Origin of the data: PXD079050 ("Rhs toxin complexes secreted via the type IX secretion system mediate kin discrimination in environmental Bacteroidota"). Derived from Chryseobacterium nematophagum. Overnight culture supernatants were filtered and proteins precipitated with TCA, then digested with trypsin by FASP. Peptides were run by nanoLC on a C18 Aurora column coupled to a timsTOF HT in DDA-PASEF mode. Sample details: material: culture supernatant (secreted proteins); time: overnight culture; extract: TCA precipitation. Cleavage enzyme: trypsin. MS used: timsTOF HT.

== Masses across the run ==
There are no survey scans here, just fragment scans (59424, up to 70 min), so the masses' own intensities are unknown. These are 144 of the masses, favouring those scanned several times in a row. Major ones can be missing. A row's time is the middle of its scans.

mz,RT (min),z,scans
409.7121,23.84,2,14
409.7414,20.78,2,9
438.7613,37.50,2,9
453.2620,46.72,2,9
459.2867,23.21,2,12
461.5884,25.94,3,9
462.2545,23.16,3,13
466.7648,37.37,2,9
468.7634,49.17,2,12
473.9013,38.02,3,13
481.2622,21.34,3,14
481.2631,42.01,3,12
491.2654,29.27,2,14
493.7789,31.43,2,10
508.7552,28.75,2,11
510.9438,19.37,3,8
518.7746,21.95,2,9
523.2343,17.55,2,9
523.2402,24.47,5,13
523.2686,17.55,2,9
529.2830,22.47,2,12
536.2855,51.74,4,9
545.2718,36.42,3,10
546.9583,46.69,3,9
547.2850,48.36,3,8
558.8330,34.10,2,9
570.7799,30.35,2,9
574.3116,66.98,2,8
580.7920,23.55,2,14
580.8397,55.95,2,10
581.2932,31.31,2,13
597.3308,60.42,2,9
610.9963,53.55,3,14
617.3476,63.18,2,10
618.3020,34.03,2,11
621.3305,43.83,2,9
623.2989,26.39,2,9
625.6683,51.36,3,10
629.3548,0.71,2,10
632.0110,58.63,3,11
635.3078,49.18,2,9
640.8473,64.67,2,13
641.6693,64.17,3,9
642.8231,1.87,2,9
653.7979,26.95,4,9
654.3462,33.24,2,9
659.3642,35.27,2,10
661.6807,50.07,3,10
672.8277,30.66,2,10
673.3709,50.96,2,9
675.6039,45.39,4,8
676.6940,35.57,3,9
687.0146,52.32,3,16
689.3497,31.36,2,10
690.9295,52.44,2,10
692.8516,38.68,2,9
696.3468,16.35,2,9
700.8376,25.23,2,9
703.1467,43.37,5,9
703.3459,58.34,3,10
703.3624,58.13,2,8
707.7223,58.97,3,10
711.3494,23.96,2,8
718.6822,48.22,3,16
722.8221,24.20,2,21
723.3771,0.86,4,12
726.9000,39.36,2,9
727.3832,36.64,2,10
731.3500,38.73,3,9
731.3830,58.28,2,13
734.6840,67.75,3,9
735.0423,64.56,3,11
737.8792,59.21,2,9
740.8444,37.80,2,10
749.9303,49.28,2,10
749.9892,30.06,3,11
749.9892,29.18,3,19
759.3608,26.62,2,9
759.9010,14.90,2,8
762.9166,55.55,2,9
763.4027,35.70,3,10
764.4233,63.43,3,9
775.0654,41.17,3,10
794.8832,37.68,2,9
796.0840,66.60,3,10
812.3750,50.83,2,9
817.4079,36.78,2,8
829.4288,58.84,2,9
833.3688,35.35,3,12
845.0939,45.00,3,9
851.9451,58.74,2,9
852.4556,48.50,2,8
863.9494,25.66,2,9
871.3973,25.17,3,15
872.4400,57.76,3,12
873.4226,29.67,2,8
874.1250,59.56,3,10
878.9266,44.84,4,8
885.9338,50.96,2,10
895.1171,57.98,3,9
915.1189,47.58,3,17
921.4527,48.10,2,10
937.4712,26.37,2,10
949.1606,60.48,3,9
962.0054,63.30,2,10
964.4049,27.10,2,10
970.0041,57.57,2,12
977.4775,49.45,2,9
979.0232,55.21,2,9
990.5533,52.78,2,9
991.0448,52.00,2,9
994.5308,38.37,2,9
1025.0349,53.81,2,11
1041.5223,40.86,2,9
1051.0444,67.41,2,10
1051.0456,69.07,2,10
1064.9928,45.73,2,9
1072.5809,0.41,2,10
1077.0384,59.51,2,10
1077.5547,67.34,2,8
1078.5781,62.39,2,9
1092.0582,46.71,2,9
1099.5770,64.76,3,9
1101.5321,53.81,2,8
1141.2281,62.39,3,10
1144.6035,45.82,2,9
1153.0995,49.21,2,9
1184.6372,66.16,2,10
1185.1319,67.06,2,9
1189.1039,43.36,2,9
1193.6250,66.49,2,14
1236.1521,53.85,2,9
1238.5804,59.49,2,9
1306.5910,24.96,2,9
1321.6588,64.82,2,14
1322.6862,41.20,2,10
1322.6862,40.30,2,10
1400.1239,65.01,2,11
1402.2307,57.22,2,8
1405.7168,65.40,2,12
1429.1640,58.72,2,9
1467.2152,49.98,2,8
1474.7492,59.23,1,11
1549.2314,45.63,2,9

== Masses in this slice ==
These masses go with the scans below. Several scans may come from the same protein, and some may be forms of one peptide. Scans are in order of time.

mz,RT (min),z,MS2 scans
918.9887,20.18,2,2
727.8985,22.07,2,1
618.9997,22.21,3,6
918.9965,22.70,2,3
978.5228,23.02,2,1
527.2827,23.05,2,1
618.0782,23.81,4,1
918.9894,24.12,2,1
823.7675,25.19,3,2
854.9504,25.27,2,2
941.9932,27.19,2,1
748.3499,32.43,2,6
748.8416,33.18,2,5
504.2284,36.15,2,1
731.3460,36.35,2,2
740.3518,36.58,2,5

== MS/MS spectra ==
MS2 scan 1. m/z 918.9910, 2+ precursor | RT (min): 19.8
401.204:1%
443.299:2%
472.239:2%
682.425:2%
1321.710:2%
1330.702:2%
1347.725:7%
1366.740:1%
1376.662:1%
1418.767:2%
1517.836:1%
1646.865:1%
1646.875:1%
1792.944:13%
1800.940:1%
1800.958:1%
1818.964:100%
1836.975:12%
ID: TAEVATT[Dehydrated]PATTEPAAPAKK
Reliability: 0.10
Other candidates: TAEVAT[Dehydrated]TPATTEPAAPAKK (0.10); TAEVATTPAT[Dehydrated]TEPAAPAKK (0.10); TAEVATTPATT[Dehydrated]EPAAPAKK (0.10); another sequence or form (0.60)
The fragments leave the site open.
From: DUF1573 domain-containing protein (D1632_06425, A0A3M7LBB2), if the peptide is right
What each peak is under the best match:
401.204: b4
443.299: y4
472.239: b5
682.425: y7
1347.725: y14-18
1376.662: b15-18
1418.767: y15-18
1517.836: y16-18
1646.875: y17-18
1836.975: precursor

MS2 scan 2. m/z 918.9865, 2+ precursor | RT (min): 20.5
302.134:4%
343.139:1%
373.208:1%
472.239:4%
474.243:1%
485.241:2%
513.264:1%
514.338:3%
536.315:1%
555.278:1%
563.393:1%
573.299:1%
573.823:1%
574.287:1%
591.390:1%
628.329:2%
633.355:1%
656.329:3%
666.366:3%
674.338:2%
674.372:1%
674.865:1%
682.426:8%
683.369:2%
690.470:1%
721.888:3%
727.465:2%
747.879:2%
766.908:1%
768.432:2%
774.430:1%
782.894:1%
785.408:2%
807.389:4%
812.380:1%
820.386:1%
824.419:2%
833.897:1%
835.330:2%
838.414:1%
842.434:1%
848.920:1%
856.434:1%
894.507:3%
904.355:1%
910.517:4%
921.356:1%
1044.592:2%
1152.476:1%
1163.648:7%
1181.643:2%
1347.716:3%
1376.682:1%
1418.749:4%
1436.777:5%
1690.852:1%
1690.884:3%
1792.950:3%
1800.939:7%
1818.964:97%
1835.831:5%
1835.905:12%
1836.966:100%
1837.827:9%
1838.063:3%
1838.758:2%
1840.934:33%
ID: TAEVATTPATT[Dehydrated]EPAAPAKK
Reliability: 0.50
Other candidates: TAEVATTPATTE[Dehydrated]PAAPAKK (0.20); TAEVATTPAT[Dehydrated]TEPAAPAKK (0.15)
The fragments leave the site open.
From: DUF1573 domain-containing protein (D1632_06425, A0A3M7LBB2)
What each peak is under the best match:
302.134: b3
472.239: b5
514.338: y5
555.278: b6-18
573.299: b6
573.823: y12-17^2
656.329: b7-18
674.338: b7
674.372: y14-18^2
674.865: y14-17^2
682.426: y7
683.369: y14^2
768.432: y16^2
824.419: b9-18
842.434: b9
894.507: y9
1163.648: y12
1347.716: y14-18
1376.682: b15-18
1418.749: y15-18
1436.777: y15
1690.852: b18
1836.966: precursor

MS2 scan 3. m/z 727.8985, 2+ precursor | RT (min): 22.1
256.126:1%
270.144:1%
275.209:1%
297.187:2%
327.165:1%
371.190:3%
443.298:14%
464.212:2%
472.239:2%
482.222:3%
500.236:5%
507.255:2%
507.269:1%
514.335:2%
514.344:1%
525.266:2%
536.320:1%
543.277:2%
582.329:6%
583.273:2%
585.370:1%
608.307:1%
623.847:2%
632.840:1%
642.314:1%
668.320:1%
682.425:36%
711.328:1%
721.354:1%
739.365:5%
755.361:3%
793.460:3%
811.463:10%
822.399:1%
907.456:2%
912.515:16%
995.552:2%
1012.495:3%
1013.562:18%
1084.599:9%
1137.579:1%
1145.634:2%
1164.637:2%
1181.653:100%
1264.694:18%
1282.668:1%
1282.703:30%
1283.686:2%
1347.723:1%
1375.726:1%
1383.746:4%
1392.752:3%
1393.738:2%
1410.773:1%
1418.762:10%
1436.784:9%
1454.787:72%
ID: ATTPATTEPAAPAKK
Reliability: 0.99
Other candidates: n/a
From: DUF1573 domain-containing protein (D1632_06425, A0A3M7LBB2)
What each peak is:
256.126: b3-18
270.144: internal-TPA
275.209: y2
371.190: b4
443.298: y4
500.236: internal-PATTE
514.335: y5
525.266: b6-18
536.320: internal-PAAPAK
543.277: b6
582.329: y12-18^2
585.370: y6
682.425: y7
755.361: b8-18
793.460: y8-18
811.463: y8
912.515: y9
995.552: y10-18
1012.495: b11
1013.562: y10
1084.599: y11
1181.653: y12
1264.694: y13-18
1282.703: y13
1383.746: y14
1454.787: precursor

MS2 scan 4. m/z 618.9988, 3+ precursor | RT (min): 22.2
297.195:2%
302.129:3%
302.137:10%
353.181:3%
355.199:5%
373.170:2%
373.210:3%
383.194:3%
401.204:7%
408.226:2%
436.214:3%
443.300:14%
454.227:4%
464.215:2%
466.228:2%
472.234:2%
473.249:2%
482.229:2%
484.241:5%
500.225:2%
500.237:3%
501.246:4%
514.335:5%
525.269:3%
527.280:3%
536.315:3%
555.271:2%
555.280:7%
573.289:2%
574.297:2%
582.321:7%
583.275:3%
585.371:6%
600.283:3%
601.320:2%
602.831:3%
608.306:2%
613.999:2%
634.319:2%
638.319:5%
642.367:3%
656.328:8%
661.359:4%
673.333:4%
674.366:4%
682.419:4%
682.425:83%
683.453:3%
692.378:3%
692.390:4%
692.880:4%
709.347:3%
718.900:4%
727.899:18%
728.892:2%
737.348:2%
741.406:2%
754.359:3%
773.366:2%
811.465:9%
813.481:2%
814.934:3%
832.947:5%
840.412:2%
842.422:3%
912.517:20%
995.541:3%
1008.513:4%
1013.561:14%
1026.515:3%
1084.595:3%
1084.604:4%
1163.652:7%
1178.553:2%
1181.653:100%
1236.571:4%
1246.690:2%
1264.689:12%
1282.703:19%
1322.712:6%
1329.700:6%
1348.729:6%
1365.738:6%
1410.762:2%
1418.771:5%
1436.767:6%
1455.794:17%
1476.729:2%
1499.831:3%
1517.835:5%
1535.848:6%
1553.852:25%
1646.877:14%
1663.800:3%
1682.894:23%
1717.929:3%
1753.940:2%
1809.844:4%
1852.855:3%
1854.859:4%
Relative to scan 3, the neutral mass is about 400.19 Da heavier. Recurring here: that scan's y6, y7, y8, y9, y10, y11, y12 and y13.
ID: TAEVATTPATTEPAAPAKK
Reliability: 0.99
Other candidates: n/a
From: DUF1573 domain-containing protein (D1632_06425, A0A3M7LBB2)
What each peak is:
302.137: b3
373.210: a4
383.194: b4-18
401.204: b4
408.226: internal-PAAPA
443.300: y4
454.227: b5-18
472.234: b5
500.237: internal-PATTE
514.335: y5
555.280: b6-18
573.289: b6
582.321: y12-18^2
585.371: y6
656.328: b7-18
682.425: y7
692.378: y14^2
692.880: y14^2 isotope
718.900: y15-18^2
727.899: y15^2
811.465: y8
832.947: y17-18^2
842.422: b9
912.517: y9
995.541: y10-18
1013.561: y10
1026.515: b11-18
1084.604: y11
1163.652: y12-18
1181.653: y12
1264.689: y13-18
1282.703: y13
1365.738: y14-18
1436.767: y15-18
1535.848: y16-18
1553.852: y16
1682.894: y17
1753.940: y18

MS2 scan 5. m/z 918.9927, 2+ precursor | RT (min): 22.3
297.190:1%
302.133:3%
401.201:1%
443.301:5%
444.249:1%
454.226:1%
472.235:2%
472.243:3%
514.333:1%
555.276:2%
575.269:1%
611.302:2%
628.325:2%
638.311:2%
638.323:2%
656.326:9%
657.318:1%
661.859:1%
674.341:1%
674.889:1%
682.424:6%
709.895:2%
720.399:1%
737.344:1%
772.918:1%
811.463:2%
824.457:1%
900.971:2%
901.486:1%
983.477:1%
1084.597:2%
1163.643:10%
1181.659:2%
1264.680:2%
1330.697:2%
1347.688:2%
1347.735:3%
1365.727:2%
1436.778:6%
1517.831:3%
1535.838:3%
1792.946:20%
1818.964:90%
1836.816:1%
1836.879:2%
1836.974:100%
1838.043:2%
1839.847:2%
Against scan 4, this peptide measures about 18.00 Da lighter. Shared peaks include that scan's b4, b5, y4, y5, y7, y8, y11 and y12. Shifted by that mass: that scan's y13 to 1264.680, y16 to 1535.838.
ID: TAEVATT[Dehydrated]PATTEPAAPAKK
Reliability: 0.60
Other candidates: TAEVAT[Dehydrated]TPATTEPAAPAKK (0.25); another sequence or form (0.15)
The fragments leave the site open.
From: DUF1573 domain-containing protein (D1632_06425, A0A3M7LBB2)
What each peak is under the best match:
297.190: internal-PAK
302.133: b3
401.201: b4
443.301: y4
454.226: b5-18
472.243: b5
514.333: y5
555.276: b6-18
628.325: a7
638.311: b7-18
656.326: b7
682.424: y7
709.895: y15-18^2
811.463: y8
1084.597: y11
1163.643: y12-18
1181.659: y12
1264.680: y13
1347.735: y14-18
1365.727: y14
1436.778: y15
1517.831: y16-18
1535.838: y16
1836.974: precursor

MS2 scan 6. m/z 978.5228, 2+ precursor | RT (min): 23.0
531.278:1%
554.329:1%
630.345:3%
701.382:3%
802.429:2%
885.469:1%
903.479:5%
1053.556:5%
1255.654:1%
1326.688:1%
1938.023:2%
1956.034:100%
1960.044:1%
ID: TKTAEVATTPATTEPAAPAK
Reliability: 0.90
Other candidates: n/a
From: DUF1573 domain-containing protein (D1632_06425, A0A3M7LBB2)
What each peak is:
531.278: b5
554.329: y6
630.345: b6
701.382: b7
802.429: b8
885.469: y9
903.479: b9
1053.556: y11
1255.654: y13
1326.688: y14
1956.034: precursor

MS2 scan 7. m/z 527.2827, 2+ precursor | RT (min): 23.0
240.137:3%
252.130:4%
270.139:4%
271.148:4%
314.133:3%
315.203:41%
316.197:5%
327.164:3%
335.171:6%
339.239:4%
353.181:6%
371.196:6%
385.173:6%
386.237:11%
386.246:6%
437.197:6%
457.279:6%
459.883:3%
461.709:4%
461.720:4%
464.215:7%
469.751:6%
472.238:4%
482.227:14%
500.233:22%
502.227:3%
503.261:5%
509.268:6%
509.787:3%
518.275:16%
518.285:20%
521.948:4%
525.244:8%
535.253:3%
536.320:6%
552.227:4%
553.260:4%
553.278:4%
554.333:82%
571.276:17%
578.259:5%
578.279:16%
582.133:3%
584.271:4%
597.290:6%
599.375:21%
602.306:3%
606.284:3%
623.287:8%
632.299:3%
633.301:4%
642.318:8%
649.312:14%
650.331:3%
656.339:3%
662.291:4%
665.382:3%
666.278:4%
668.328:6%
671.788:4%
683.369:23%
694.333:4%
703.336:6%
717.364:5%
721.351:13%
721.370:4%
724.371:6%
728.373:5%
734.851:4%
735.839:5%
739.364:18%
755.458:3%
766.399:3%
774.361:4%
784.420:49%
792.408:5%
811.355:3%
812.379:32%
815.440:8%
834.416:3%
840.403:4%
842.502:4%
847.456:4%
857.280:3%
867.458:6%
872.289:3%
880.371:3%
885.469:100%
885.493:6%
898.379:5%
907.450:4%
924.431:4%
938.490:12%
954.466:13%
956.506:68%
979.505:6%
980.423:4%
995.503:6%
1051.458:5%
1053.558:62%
ID: PATTEPAAPAK
Reliability: 0.99
Other candidates: n/a
From: DUF1573 domain-containing protein (D1632_06425, A0A3M7LBB2)
What each peak is:
240.137: internal-PAA
252.130: b3-18
315.203: y3
353.181: b4-18
371.196: b4
386.237: y4
457.279: y5
469.751: y10-18^2
472.238: a5
482.227: b5-18
500.233: b5
518.275: precursor-18^2
554.333: y6
597.290: b6
668.328: b7
683.369: y7
721.351: b8-18
739.364: b8
766.399: y8-18
784.420: y8
867.458: y9-18
885.469: y9
907.450: b10
938.490: y10-18
956.506: y10
1053.558: precursor

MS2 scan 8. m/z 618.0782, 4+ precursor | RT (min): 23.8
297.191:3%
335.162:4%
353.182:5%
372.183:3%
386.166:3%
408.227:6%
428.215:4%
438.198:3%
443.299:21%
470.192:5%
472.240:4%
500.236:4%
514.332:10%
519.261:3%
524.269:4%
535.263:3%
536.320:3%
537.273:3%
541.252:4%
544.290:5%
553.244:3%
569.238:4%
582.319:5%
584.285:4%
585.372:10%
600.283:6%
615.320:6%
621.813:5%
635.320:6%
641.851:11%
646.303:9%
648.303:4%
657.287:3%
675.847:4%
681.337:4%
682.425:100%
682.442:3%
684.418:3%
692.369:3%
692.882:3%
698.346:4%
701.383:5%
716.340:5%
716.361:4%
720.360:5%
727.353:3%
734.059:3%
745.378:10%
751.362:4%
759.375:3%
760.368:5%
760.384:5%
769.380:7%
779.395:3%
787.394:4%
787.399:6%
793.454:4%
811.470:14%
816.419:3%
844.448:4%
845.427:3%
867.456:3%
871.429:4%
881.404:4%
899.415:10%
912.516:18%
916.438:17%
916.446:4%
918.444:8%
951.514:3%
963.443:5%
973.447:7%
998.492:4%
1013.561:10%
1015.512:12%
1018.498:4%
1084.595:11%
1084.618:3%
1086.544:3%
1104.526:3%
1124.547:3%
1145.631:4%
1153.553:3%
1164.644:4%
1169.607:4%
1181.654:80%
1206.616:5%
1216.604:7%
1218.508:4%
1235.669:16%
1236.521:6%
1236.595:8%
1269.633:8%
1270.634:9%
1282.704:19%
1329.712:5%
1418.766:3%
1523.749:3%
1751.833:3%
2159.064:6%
Against scan 4, the neutral mass is about 614.31 Da heavier. Shared peaks include scan 4's y7, y8, y9, y10, y11, y12, y13 and y14^2. Moved by the same mass: scan 4's b3 to 916.438 (b9 here), b4 to 1015.512 (b10 here), b5 to 1086.544 (b11 here).
ID: GNVDTKTAEVATTPATTEPAAPAKK
Reliability: 0.99
Other candidates: n/a
From: DUF1573 domain-containing protein (D1632_06425, A0A3M7LBB2)
What each peak is:
297.191: internal-PAK
386.166: b4
408.227: internal-PAAPA
443.299: y4
470.192: b5-17
500.236: internal-PATTE
514.332: y5
535.263: b11-17^2
536.320: internal-PAAPAK
582.319: y12-18^2
585.372: y6
615.320: b6
641.851: y13^2
682.425: y7
692.369: y14^2
698.346: b7-18
716.361: b7
720.360: b15-17^2
769.380: b8-18
779.395: b16^2
787.394: b8
793.454: y8-18
811.470: y8
899.415: b9-17
912.516: y9
916.438: b9
998.492: b10-17
1013.561: y10
1015.512: b10
1084.595: y11
1086.544: b11
1164.644: y12-17
1181.654: y12
1270.634: b13-18
1282.704: y13

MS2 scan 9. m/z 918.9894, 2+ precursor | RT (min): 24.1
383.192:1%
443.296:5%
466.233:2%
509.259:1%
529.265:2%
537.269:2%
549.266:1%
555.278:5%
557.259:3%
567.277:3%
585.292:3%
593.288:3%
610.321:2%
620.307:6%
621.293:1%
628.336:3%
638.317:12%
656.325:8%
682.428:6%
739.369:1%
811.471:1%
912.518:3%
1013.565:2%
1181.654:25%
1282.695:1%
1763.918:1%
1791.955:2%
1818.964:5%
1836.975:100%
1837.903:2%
ID: T[Dehydrated]AEVATTPATTEPAAPAKK
Reliability: 0.25
Other candidates: TAE[Dehydrated]VATTPATTEPAAPAKK (0.10); TAEVAT[Dehydrated]TPATTEPAAPAKK (0.05); another sequence or form (0.60)
The fragments leave the site open.
From: DUF1573 domain-containing protein (D1632_06425, A0A3M7LBB2), if the peptide is right
What each peak is under the best match:
383.192: b4
443.296: y4
537.269: b6-18
555.278: b6
638.317: b7-18
656.325: b7
682.428: y7
811.471: y8
912.518: y9
1013.565: y10
1181.654: y12
1282.695: y13
1836.975: precursor

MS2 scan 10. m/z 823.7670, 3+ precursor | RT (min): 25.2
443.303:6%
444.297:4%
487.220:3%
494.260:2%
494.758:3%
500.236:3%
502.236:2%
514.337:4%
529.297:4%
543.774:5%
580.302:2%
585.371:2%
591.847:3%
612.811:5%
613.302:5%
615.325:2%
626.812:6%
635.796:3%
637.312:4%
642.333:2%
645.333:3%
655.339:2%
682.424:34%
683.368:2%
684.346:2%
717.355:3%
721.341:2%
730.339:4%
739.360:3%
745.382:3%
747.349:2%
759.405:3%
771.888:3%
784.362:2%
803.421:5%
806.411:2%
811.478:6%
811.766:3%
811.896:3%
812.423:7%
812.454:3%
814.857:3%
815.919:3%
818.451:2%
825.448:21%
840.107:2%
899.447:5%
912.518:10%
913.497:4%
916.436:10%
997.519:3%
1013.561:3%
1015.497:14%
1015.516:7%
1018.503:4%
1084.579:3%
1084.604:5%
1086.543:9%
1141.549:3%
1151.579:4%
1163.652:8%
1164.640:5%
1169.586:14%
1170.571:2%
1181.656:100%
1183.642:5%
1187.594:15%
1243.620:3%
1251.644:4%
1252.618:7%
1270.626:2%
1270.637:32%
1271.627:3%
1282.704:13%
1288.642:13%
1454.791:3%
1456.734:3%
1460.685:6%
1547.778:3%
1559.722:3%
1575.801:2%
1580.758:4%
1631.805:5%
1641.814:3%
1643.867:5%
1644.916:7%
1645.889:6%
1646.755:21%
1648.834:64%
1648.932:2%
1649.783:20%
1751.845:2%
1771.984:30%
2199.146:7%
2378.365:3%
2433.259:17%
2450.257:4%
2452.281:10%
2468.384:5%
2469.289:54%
The same neutral mass as scan 8, in a different charge state. Shared peaks include scan 8's y6, y7, y8, y9, y10, y11, y12 and y13.
ID: GNVDTKTAEVATTPATTEPAAPAKK
Reliability: 0.99
Other candidates: n/a
From: DUF1573 domain-containing protein (D1632_06425, A0A3M7LBB2)
What each peak is:
443.303: y4
487.220: b5
500.236: internal-PATTE
514.337: y5
543.774: b11^2
585.371: y6
682.424: y7
683.368: y14-18^2
684.346: b14-18^2
811.478: y8
912.518: y9
916.436: b9
1013.561: y10
1015.497: b10
1084.604: y11
1086.543: b11
1163.652: y12-18
1164.640: y12-17
1169.586: b12-18
1170.571: b12-17
1181.656: y12
1187.594: b12
1270.626: b13-18
1271.627: b13-17
1282.704: y13
1288.642: b13
1454.791: y15
1456.734: b15
1641.814: b17-17
2199.146: y22
2469.289: precursor

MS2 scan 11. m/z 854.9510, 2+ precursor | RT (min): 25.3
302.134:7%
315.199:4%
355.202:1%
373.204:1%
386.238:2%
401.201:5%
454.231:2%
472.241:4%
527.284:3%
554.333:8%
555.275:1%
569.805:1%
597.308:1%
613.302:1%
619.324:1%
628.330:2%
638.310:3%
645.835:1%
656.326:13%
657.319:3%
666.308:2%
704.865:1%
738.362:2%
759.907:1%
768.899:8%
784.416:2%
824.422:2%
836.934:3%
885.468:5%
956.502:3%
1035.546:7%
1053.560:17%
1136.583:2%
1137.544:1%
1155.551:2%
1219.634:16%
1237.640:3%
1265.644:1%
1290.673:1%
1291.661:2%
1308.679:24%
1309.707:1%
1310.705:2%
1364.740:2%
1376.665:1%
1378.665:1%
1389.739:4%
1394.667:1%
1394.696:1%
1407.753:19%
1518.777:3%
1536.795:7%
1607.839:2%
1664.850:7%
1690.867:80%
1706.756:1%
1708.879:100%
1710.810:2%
Relative to scan 4, the neutral mass is about 146.09 Da lighter. Shared peaks include scan 4's b3, b4 and b5. Moved by the same mass, divided by the ion's charge: scan 4's y14^2 to 619.324 (y13^2 here), y16 to 1407.753 (y15 here), y17 to 1536.795 (y16 here), y18 to 1607.839 (y17 here).
ID: TAEVATT[Dehydrated]PATTEPAAPAK
Reliability: 0.65
Other candidates: TAEVAT[Dehydrated]TPATTEPAAPAK (0.25)
The fragments leave the site open.
From: DUF1573 domain-containing protein (D1632_06425, A0A3M7LBB2)
What each peak is under the best match:
302.134: b3
315.199: y3
386.238: y4
401.201: b4
454.231: b5-18
472.241: b5
527.284: y11^2
554.333: y6
555.275: b6-18
619.324: y13^2
628.330: a7
638.310: b7-18
645.835: y14-18^2
656.326: b7
759.907: y16-18^2
768.899: y16^2
784.416: y8
824.422: b9
885.468: y9
956.502: y10
1035.546: y11-18
1053.560: y11
1136.583: y12
1137.544: b12-18
1155.551: b12
1219.634: y13-18
1237.640: y13
1290.673: y14-18
1291.661: y14-17
1308.679: y14
1376.665: b15-18
1389.739: y15-18
1394.667: b15
1407.753: y15
1518.777: y16-18
1536.795: y16
1607.839: y17
1708.879: precursor

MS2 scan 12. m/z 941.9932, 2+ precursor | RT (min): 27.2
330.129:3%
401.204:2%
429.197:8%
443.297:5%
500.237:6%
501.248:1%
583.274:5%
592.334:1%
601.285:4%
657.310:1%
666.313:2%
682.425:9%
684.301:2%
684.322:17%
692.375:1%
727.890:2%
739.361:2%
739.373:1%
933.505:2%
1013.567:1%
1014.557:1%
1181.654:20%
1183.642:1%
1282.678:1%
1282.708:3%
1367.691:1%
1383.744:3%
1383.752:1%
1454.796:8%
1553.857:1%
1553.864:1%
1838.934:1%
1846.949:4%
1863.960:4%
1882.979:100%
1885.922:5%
ID: [Formyl]-TAEVATTPATTEPAAPAKK
Reliability: 0.35
Other candidates: another sequence or form (0.65)
From: DUF1573 domain-containing protein (D1632_06425, A0A3M7LBB2), if the peptide is right
What each peak is:
330.129: b3
401.204: a4
429.197: b4
443.297: y4
500.237: b5
583.274: b6-18
601.285: b6
682.425: y7
684.322: b7-18
692.375: y14^2
727.890: y15^2
1013.567: y10
1181.654: y12
1282.708: y13
1383.744: y14
1454.796: y15
1553.857: y16
1882.979: precursor

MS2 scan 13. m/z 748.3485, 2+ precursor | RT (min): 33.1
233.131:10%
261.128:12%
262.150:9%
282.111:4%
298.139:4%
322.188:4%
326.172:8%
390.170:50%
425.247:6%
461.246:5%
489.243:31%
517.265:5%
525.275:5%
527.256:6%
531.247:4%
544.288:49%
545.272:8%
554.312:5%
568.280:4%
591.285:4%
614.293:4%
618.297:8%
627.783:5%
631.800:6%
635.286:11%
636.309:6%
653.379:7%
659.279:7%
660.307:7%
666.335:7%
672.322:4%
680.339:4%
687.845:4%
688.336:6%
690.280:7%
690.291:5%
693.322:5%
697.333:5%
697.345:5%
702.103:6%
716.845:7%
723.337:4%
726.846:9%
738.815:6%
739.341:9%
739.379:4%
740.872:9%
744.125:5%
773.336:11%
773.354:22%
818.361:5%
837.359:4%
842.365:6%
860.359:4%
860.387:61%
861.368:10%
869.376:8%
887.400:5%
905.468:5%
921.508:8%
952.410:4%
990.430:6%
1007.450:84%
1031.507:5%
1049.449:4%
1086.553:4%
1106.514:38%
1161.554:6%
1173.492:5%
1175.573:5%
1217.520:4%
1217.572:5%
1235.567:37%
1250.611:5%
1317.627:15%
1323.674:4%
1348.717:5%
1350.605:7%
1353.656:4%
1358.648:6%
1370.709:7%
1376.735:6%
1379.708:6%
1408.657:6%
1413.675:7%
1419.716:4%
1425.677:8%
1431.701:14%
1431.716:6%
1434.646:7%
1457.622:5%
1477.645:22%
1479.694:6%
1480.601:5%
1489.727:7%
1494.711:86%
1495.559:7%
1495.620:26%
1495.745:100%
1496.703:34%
ID: M[Oxidation]IEVFSNDPANSR
Reliability: 0.99
Other candidates: n/a
From: DUF1573 domain-containing protein (D1632_06425, A0A3M7LBB2)
What each peak is:
233.131: a2
261.128: b2
262.150: y2
326.172: b3-64
390.170: b3
461.246: a4
489.243: b4
527.256: y5-17
544.288: y5
618.297: y11^2
636.309: b5
723.337: b6
739.341: precursor-18^2
773.354: y7
842.365: y8-18
860.387: y8
952.410: b8
990.430: y9-17
1007.450: y9
1049.449: b9
1106.514: y10
1217.520: b11-17
1217.572: y11-18
1235.567: y11

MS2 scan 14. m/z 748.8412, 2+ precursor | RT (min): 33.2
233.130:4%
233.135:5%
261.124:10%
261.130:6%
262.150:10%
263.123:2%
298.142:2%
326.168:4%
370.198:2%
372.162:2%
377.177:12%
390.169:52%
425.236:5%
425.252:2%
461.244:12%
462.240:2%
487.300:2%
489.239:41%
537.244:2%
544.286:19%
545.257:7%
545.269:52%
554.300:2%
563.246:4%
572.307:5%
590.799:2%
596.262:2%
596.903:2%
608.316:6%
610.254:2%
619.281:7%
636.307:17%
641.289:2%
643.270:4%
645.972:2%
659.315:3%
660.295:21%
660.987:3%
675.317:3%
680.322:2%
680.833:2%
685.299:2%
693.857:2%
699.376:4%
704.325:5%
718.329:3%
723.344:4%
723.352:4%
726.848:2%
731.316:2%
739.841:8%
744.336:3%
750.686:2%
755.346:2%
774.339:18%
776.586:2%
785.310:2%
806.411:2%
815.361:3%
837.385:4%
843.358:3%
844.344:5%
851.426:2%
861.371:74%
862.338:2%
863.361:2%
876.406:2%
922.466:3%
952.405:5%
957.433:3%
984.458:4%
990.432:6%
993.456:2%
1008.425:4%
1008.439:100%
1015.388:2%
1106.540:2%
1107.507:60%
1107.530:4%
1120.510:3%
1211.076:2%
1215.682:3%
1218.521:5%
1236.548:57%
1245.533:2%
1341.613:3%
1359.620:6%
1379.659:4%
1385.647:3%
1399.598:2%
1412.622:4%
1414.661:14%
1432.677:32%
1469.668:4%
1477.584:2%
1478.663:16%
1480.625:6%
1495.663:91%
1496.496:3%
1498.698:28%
Against scan 13, the neutral mass is about 0.99 Da heavier. Recurring here: that scan's b2, b3, b4, b5, b6, b8 and y2. Shifted by that mass: scan 13's y5 to 545.269, y7 to 774.339, y8 to 861.371, y9 to 1008.439, y10 to 1107.507.
ID: M[Oxidation]IEVFSNDPAN[Deamidated]SR
Reliability: 0.99
Other candidates: n/a
From: DUF1573 domain-containing protein (D1632_06425, A0A3M7LBB2)
What each peak is:
233.130: a2
261.124: b2
262.150: y2
372.162: b3-18
377.177: y3
390.169: b3
461.244: a4
489.239: b4
545.257: y10-18^2
545.269: y5
572.307: b5-64
608.316: a5
636.307: b5
643.270: y6-17
660.295: y6
675.317: y12^2
723.344: b6
739.841: precursor-18^2
774.339: y7
837.385: b7
843.358: y8-18
844.344: y8-17
861.371: y8
952.405: b8
990.432: y9-18
1008.439: y9
1107.507: y10
1120.510: b10
1236.548: y11

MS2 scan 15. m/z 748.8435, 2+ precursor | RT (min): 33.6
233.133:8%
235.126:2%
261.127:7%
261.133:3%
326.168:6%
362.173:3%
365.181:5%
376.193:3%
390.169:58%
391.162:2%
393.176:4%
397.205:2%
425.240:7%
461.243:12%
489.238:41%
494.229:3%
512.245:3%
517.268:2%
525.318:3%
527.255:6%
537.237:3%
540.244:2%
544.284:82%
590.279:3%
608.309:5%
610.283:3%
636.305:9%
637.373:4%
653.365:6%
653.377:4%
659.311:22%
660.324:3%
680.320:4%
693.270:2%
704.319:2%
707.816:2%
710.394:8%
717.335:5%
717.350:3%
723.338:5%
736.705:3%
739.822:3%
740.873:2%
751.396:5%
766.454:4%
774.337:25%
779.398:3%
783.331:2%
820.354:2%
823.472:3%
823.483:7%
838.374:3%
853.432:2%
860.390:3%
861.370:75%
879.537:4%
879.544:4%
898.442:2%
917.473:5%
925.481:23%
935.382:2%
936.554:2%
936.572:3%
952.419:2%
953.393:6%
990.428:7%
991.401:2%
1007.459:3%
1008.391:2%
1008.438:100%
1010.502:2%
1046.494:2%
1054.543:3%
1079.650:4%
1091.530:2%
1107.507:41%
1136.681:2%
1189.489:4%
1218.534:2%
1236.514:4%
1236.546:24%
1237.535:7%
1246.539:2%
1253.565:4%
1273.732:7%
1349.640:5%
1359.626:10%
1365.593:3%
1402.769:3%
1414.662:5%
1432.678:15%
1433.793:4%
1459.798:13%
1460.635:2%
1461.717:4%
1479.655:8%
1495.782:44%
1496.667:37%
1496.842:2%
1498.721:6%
The same precursor as scan 14 and at about the same time. A modification may sit on another residue here, which would move the fragments between the two sites. Shared peaks include scan 14's b4, b5, b6, y7, y8, y9, y10 and y11.
ID: M[Oxidation]IEVFSN[Deamidated]DPANSR
Reliability: 0.99
Other candidates: n/a
From: DUF1573 domain-containing protein (D1632_06425, A0A3M7LBB2)
What each peak is:
233.133: a2
261.127: b2
362.173: a3
376.193: y3
390.169: b3
425.240: b4-64
461.243: a4
489.238: b4
527.255: y5-17
544.284: y5
608.309: a5
636.305: b5
659.311: y6
723.338: b6
774.337: y7
820.354: b7-18
861.370: y8
935.382: b8-18
953.393: b8
990.428: y9-18
1008.438: y9
1107.507: y10
1218.534: y11-18
1236.546: y11
1349.640: y12
1496.667: precursor

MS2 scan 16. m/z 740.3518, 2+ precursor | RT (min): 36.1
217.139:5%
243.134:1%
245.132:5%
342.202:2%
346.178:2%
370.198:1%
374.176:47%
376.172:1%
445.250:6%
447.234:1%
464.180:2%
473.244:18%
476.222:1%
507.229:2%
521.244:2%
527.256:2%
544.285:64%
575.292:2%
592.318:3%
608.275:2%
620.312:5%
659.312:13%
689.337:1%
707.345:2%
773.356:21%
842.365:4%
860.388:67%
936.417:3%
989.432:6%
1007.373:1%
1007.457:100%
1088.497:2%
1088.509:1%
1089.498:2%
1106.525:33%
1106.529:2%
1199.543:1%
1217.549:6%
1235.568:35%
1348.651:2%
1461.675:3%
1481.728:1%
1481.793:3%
Compared with scan 13, the neutral mass is about 15.99 Da lighter. The peaks in common include that scan's y5, y7, y8, y9, y10 and y11. Shifted by that mass: scan 13's b2 to 245.132, b3 to 374.176, b4 to 473.244, b5 to 620.312, b6 to 707.345.
ID: MIEVFSNDPANSR
Reliability: 0.99
Other candidates: n/a
From: DUF1573 domain-containing protein (D1632_06425, A0A3M7LBB2)
What each peak is:
217.139: a2
243.134: internal-IE
245.132: b2
342.202: internal-IEV
346.178: a3
374.176: b3
445.250: a4
447.234: y4
464.180: internal-FSND
473.244: b4
527.256: y5-17
544.285: y5
592.318: a5
620.312: b5
659.312: y6
689.337: b6-18
707.345: b6
773.356: y7
860.388: y8
936.417: b8
1007.457: y9
1088.509: y10-18
1089.498: y10-17
1106.525: y10
1217.549: y11-18
1235.568: y11
1348.651: y12

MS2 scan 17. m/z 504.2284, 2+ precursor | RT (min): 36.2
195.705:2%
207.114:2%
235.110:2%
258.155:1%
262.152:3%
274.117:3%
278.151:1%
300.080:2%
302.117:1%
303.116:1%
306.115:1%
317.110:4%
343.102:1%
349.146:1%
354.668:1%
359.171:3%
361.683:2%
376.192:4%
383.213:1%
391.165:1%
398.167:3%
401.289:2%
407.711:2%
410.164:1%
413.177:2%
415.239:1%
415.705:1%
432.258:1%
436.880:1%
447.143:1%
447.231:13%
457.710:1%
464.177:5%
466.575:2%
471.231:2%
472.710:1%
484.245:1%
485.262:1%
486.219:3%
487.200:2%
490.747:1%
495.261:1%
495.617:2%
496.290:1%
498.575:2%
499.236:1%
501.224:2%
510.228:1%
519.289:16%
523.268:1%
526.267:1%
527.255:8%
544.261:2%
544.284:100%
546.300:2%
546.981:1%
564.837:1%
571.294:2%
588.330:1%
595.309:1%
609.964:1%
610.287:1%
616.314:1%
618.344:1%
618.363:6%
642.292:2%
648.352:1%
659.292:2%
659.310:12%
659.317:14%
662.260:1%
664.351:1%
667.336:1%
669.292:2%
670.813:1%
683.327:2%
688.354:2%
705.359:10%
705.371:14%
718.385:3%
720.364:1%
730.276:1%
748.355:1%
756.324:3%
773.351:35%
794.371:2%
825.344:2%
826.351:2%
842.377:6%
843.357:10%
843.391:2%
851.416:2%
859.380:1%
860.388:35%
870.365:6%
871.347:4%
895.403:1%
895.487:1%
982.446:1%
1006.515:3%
Compared with scan 16, the neutral mass is about 472.25 Da lighter. The peaks in common include that scan's y4, y5, y6, y7 and y8. Moved by the same mass: that scan's b8 to 464.177 (b4 here).
ID: FSNDPANSR
Reliability: 0.99
Other candidates: n/a
From: DUF1573 domain-containing protein (D1632_06425, A0A3M7LBB2)
What each peak is:
207.114: a2
235.110: b2
262.152: y2
317.110: internal-SND
349.146: b3
359.171: y3-17
376.192: y3
398.167: internal-NDPA
447.143: b4-17
447.231: y4
464.177: b4
526.267: y5-18
527.255: y5-17
544.284: y5
642.292: y6-17
659.310: y6
756.324: y7-17
773.351: y7
842.377: y8-18
843.357: y8-17
860.388: y8

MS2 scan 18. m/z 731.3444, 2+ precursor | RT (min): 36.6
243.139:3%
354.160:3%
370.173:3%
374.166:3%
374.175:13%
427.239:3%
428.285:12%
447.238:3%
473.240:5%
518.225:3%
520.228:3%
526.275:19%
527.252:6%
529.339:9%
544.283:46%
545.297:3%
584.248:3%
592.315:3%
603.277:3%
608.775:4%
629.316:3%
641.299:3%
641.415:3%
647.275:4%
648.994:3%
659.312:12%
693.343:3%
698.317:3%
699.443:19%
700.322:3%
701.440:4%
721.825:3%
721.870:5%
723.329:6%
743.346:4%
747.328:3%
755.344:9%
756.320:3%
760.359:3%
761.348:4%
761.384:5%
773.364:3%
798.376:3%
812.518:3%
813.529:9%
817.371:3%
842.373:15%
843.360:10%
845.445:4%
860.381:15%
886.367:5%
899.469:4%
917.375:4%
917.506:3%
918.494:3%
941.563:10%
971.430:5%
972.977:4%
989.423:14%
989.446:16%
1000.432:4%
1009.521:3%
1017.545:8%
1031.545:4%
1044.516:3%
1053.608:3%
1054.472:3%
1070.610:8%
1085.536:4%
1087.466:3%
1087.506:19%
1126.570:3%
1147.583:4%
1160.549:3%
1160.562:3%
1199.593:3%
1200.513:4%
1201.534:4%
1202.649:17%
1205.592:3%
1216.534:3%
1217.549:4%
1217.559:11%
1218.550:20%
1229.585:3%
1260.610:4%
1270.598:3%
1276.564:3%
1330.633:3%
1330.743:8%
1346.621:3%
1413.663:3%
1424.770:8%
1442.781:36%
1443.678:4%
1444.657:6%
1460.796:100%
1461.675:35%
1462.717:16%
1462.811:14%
Relative to scan 16, this peptide measures about 18.01 Da lighter. The peaks in common include scan 16's b3, b4, y4, y5, y6 and y7. Moved by the same mass: that scan's y8 to 842.373, y9 to 989.446, y11 to 1217.559, y12 to 1330.633.
ID: MIEVFS[Dehydrated]NDPANSR
Reliability: 0.55
Other candidates: another sequence or form (0.45)
From: DUF1573 domain-containing protein (D1632_06425, A0A3M7LBB2), if the peptide is right
What each peak is:
370.173: internal-PANS
374.175: b3
447.238: y4
473.240: b4
526.275: y5-18
527.252: y5-17
544.283: y5
641.299: y6-18
659.312: y6
755.344: y7-18
756.320: y7-17
773.364: y7
842.373: y8
971.430: y9-18
989.446: y9
1200.513: b11
1217.559: y11
1330.633: y12
1461.675: precursor

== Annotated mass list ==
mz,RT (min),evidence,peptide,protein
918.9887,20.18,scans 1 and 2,TAEVATTPATT[Dehydrated]EPAAPAKK (site uncertain),DUF1573 domain-containing protein (A0A3M7LBB2)
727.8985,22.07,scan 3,ATTPATTEPAAPAKK,DUF1573 domain-containing protein (A0A3M7LBB2)
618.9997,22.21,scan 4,TAEVATTPATTEPAAPAKK,DUF1573 domain-containing protein (A0A3M7LBB2)
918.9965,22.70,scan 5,TAEVATT[Dehydrated]PATTEPAAPAKK (site uncertain),DUF1573 domain-containing protein (A0A3M7LBB2)
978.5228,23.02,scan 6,TKTAEVATTPATTEPAAPAK,DUF1573 domain-containing protein (A0A3M7LBB2)
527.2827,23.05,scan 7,PATTEPAAPAK,DUF1573 domain-containing protein (A0A3M7LBB2)
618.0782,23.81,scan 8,GNVDTKTAEVATTPATTEPAAPAKK,DUF1573 domain-containing protein (A0A3M7LBB2)
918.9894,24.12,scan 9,T[Dehydrated]AEVATTPATTEPAAPAKK (only a guess),"DUF1573 domain-containing protein (A0A3M7LBB2), if the peptide is right"
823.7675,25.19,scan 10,GNVDTKTAEVATTPATTEPAAPAKK,DUF1573 domain-containing protein (A0A3M7LBB2)
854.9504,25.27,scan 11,TAEVATT[Dehydrated]PATTEPAAPAK (site uncertain),DUF1573 domain-containing protein (A0A3M7LBB2)
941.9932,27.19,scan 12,[Formyl]-TAEVATTPATTEPAAPAKK (only a guess),"DUF1573 domain-containing protein (A0A3M7LBB2), if the peptide is right"
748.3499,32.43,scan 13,M[Oxidation]IEVFSNDPANSR,DUF1573 domain-containing protein (A0A3M7LBB2)
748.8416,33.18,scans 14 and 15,M[Oxidation]IEVFSN[Deamidated]DPANSR,DUF1573 domain-containing protein (A0A3M7LBB2)
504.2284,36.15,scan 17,FSNDPANSR,DUF1573 domain-containing protein (A0A3M7LBB2)
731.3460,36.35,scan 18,MIEVFS[Dehydrated]NDPANSR (uncertain),"DUF1573 domain-containing protein (A0A3M7LBB2), if the peptide is right"
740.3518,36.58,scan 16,MIEVFSNDPANSR,DUF1573 domain-containing protein (A0A3M7LBB2)

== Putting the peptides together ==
- Scans 2, 3, 4, 5, 6, 7, 8, 10, 11, 13, 14, 15, 16 and 17: 8 peptides of DUF1573 domain-containing protein (D1632_06425, A0A3M7LBB2). These scans cover residues 98-110 and 117-141 of its 149 residues. Scans 1, 9, 12 and 18 may belong here too.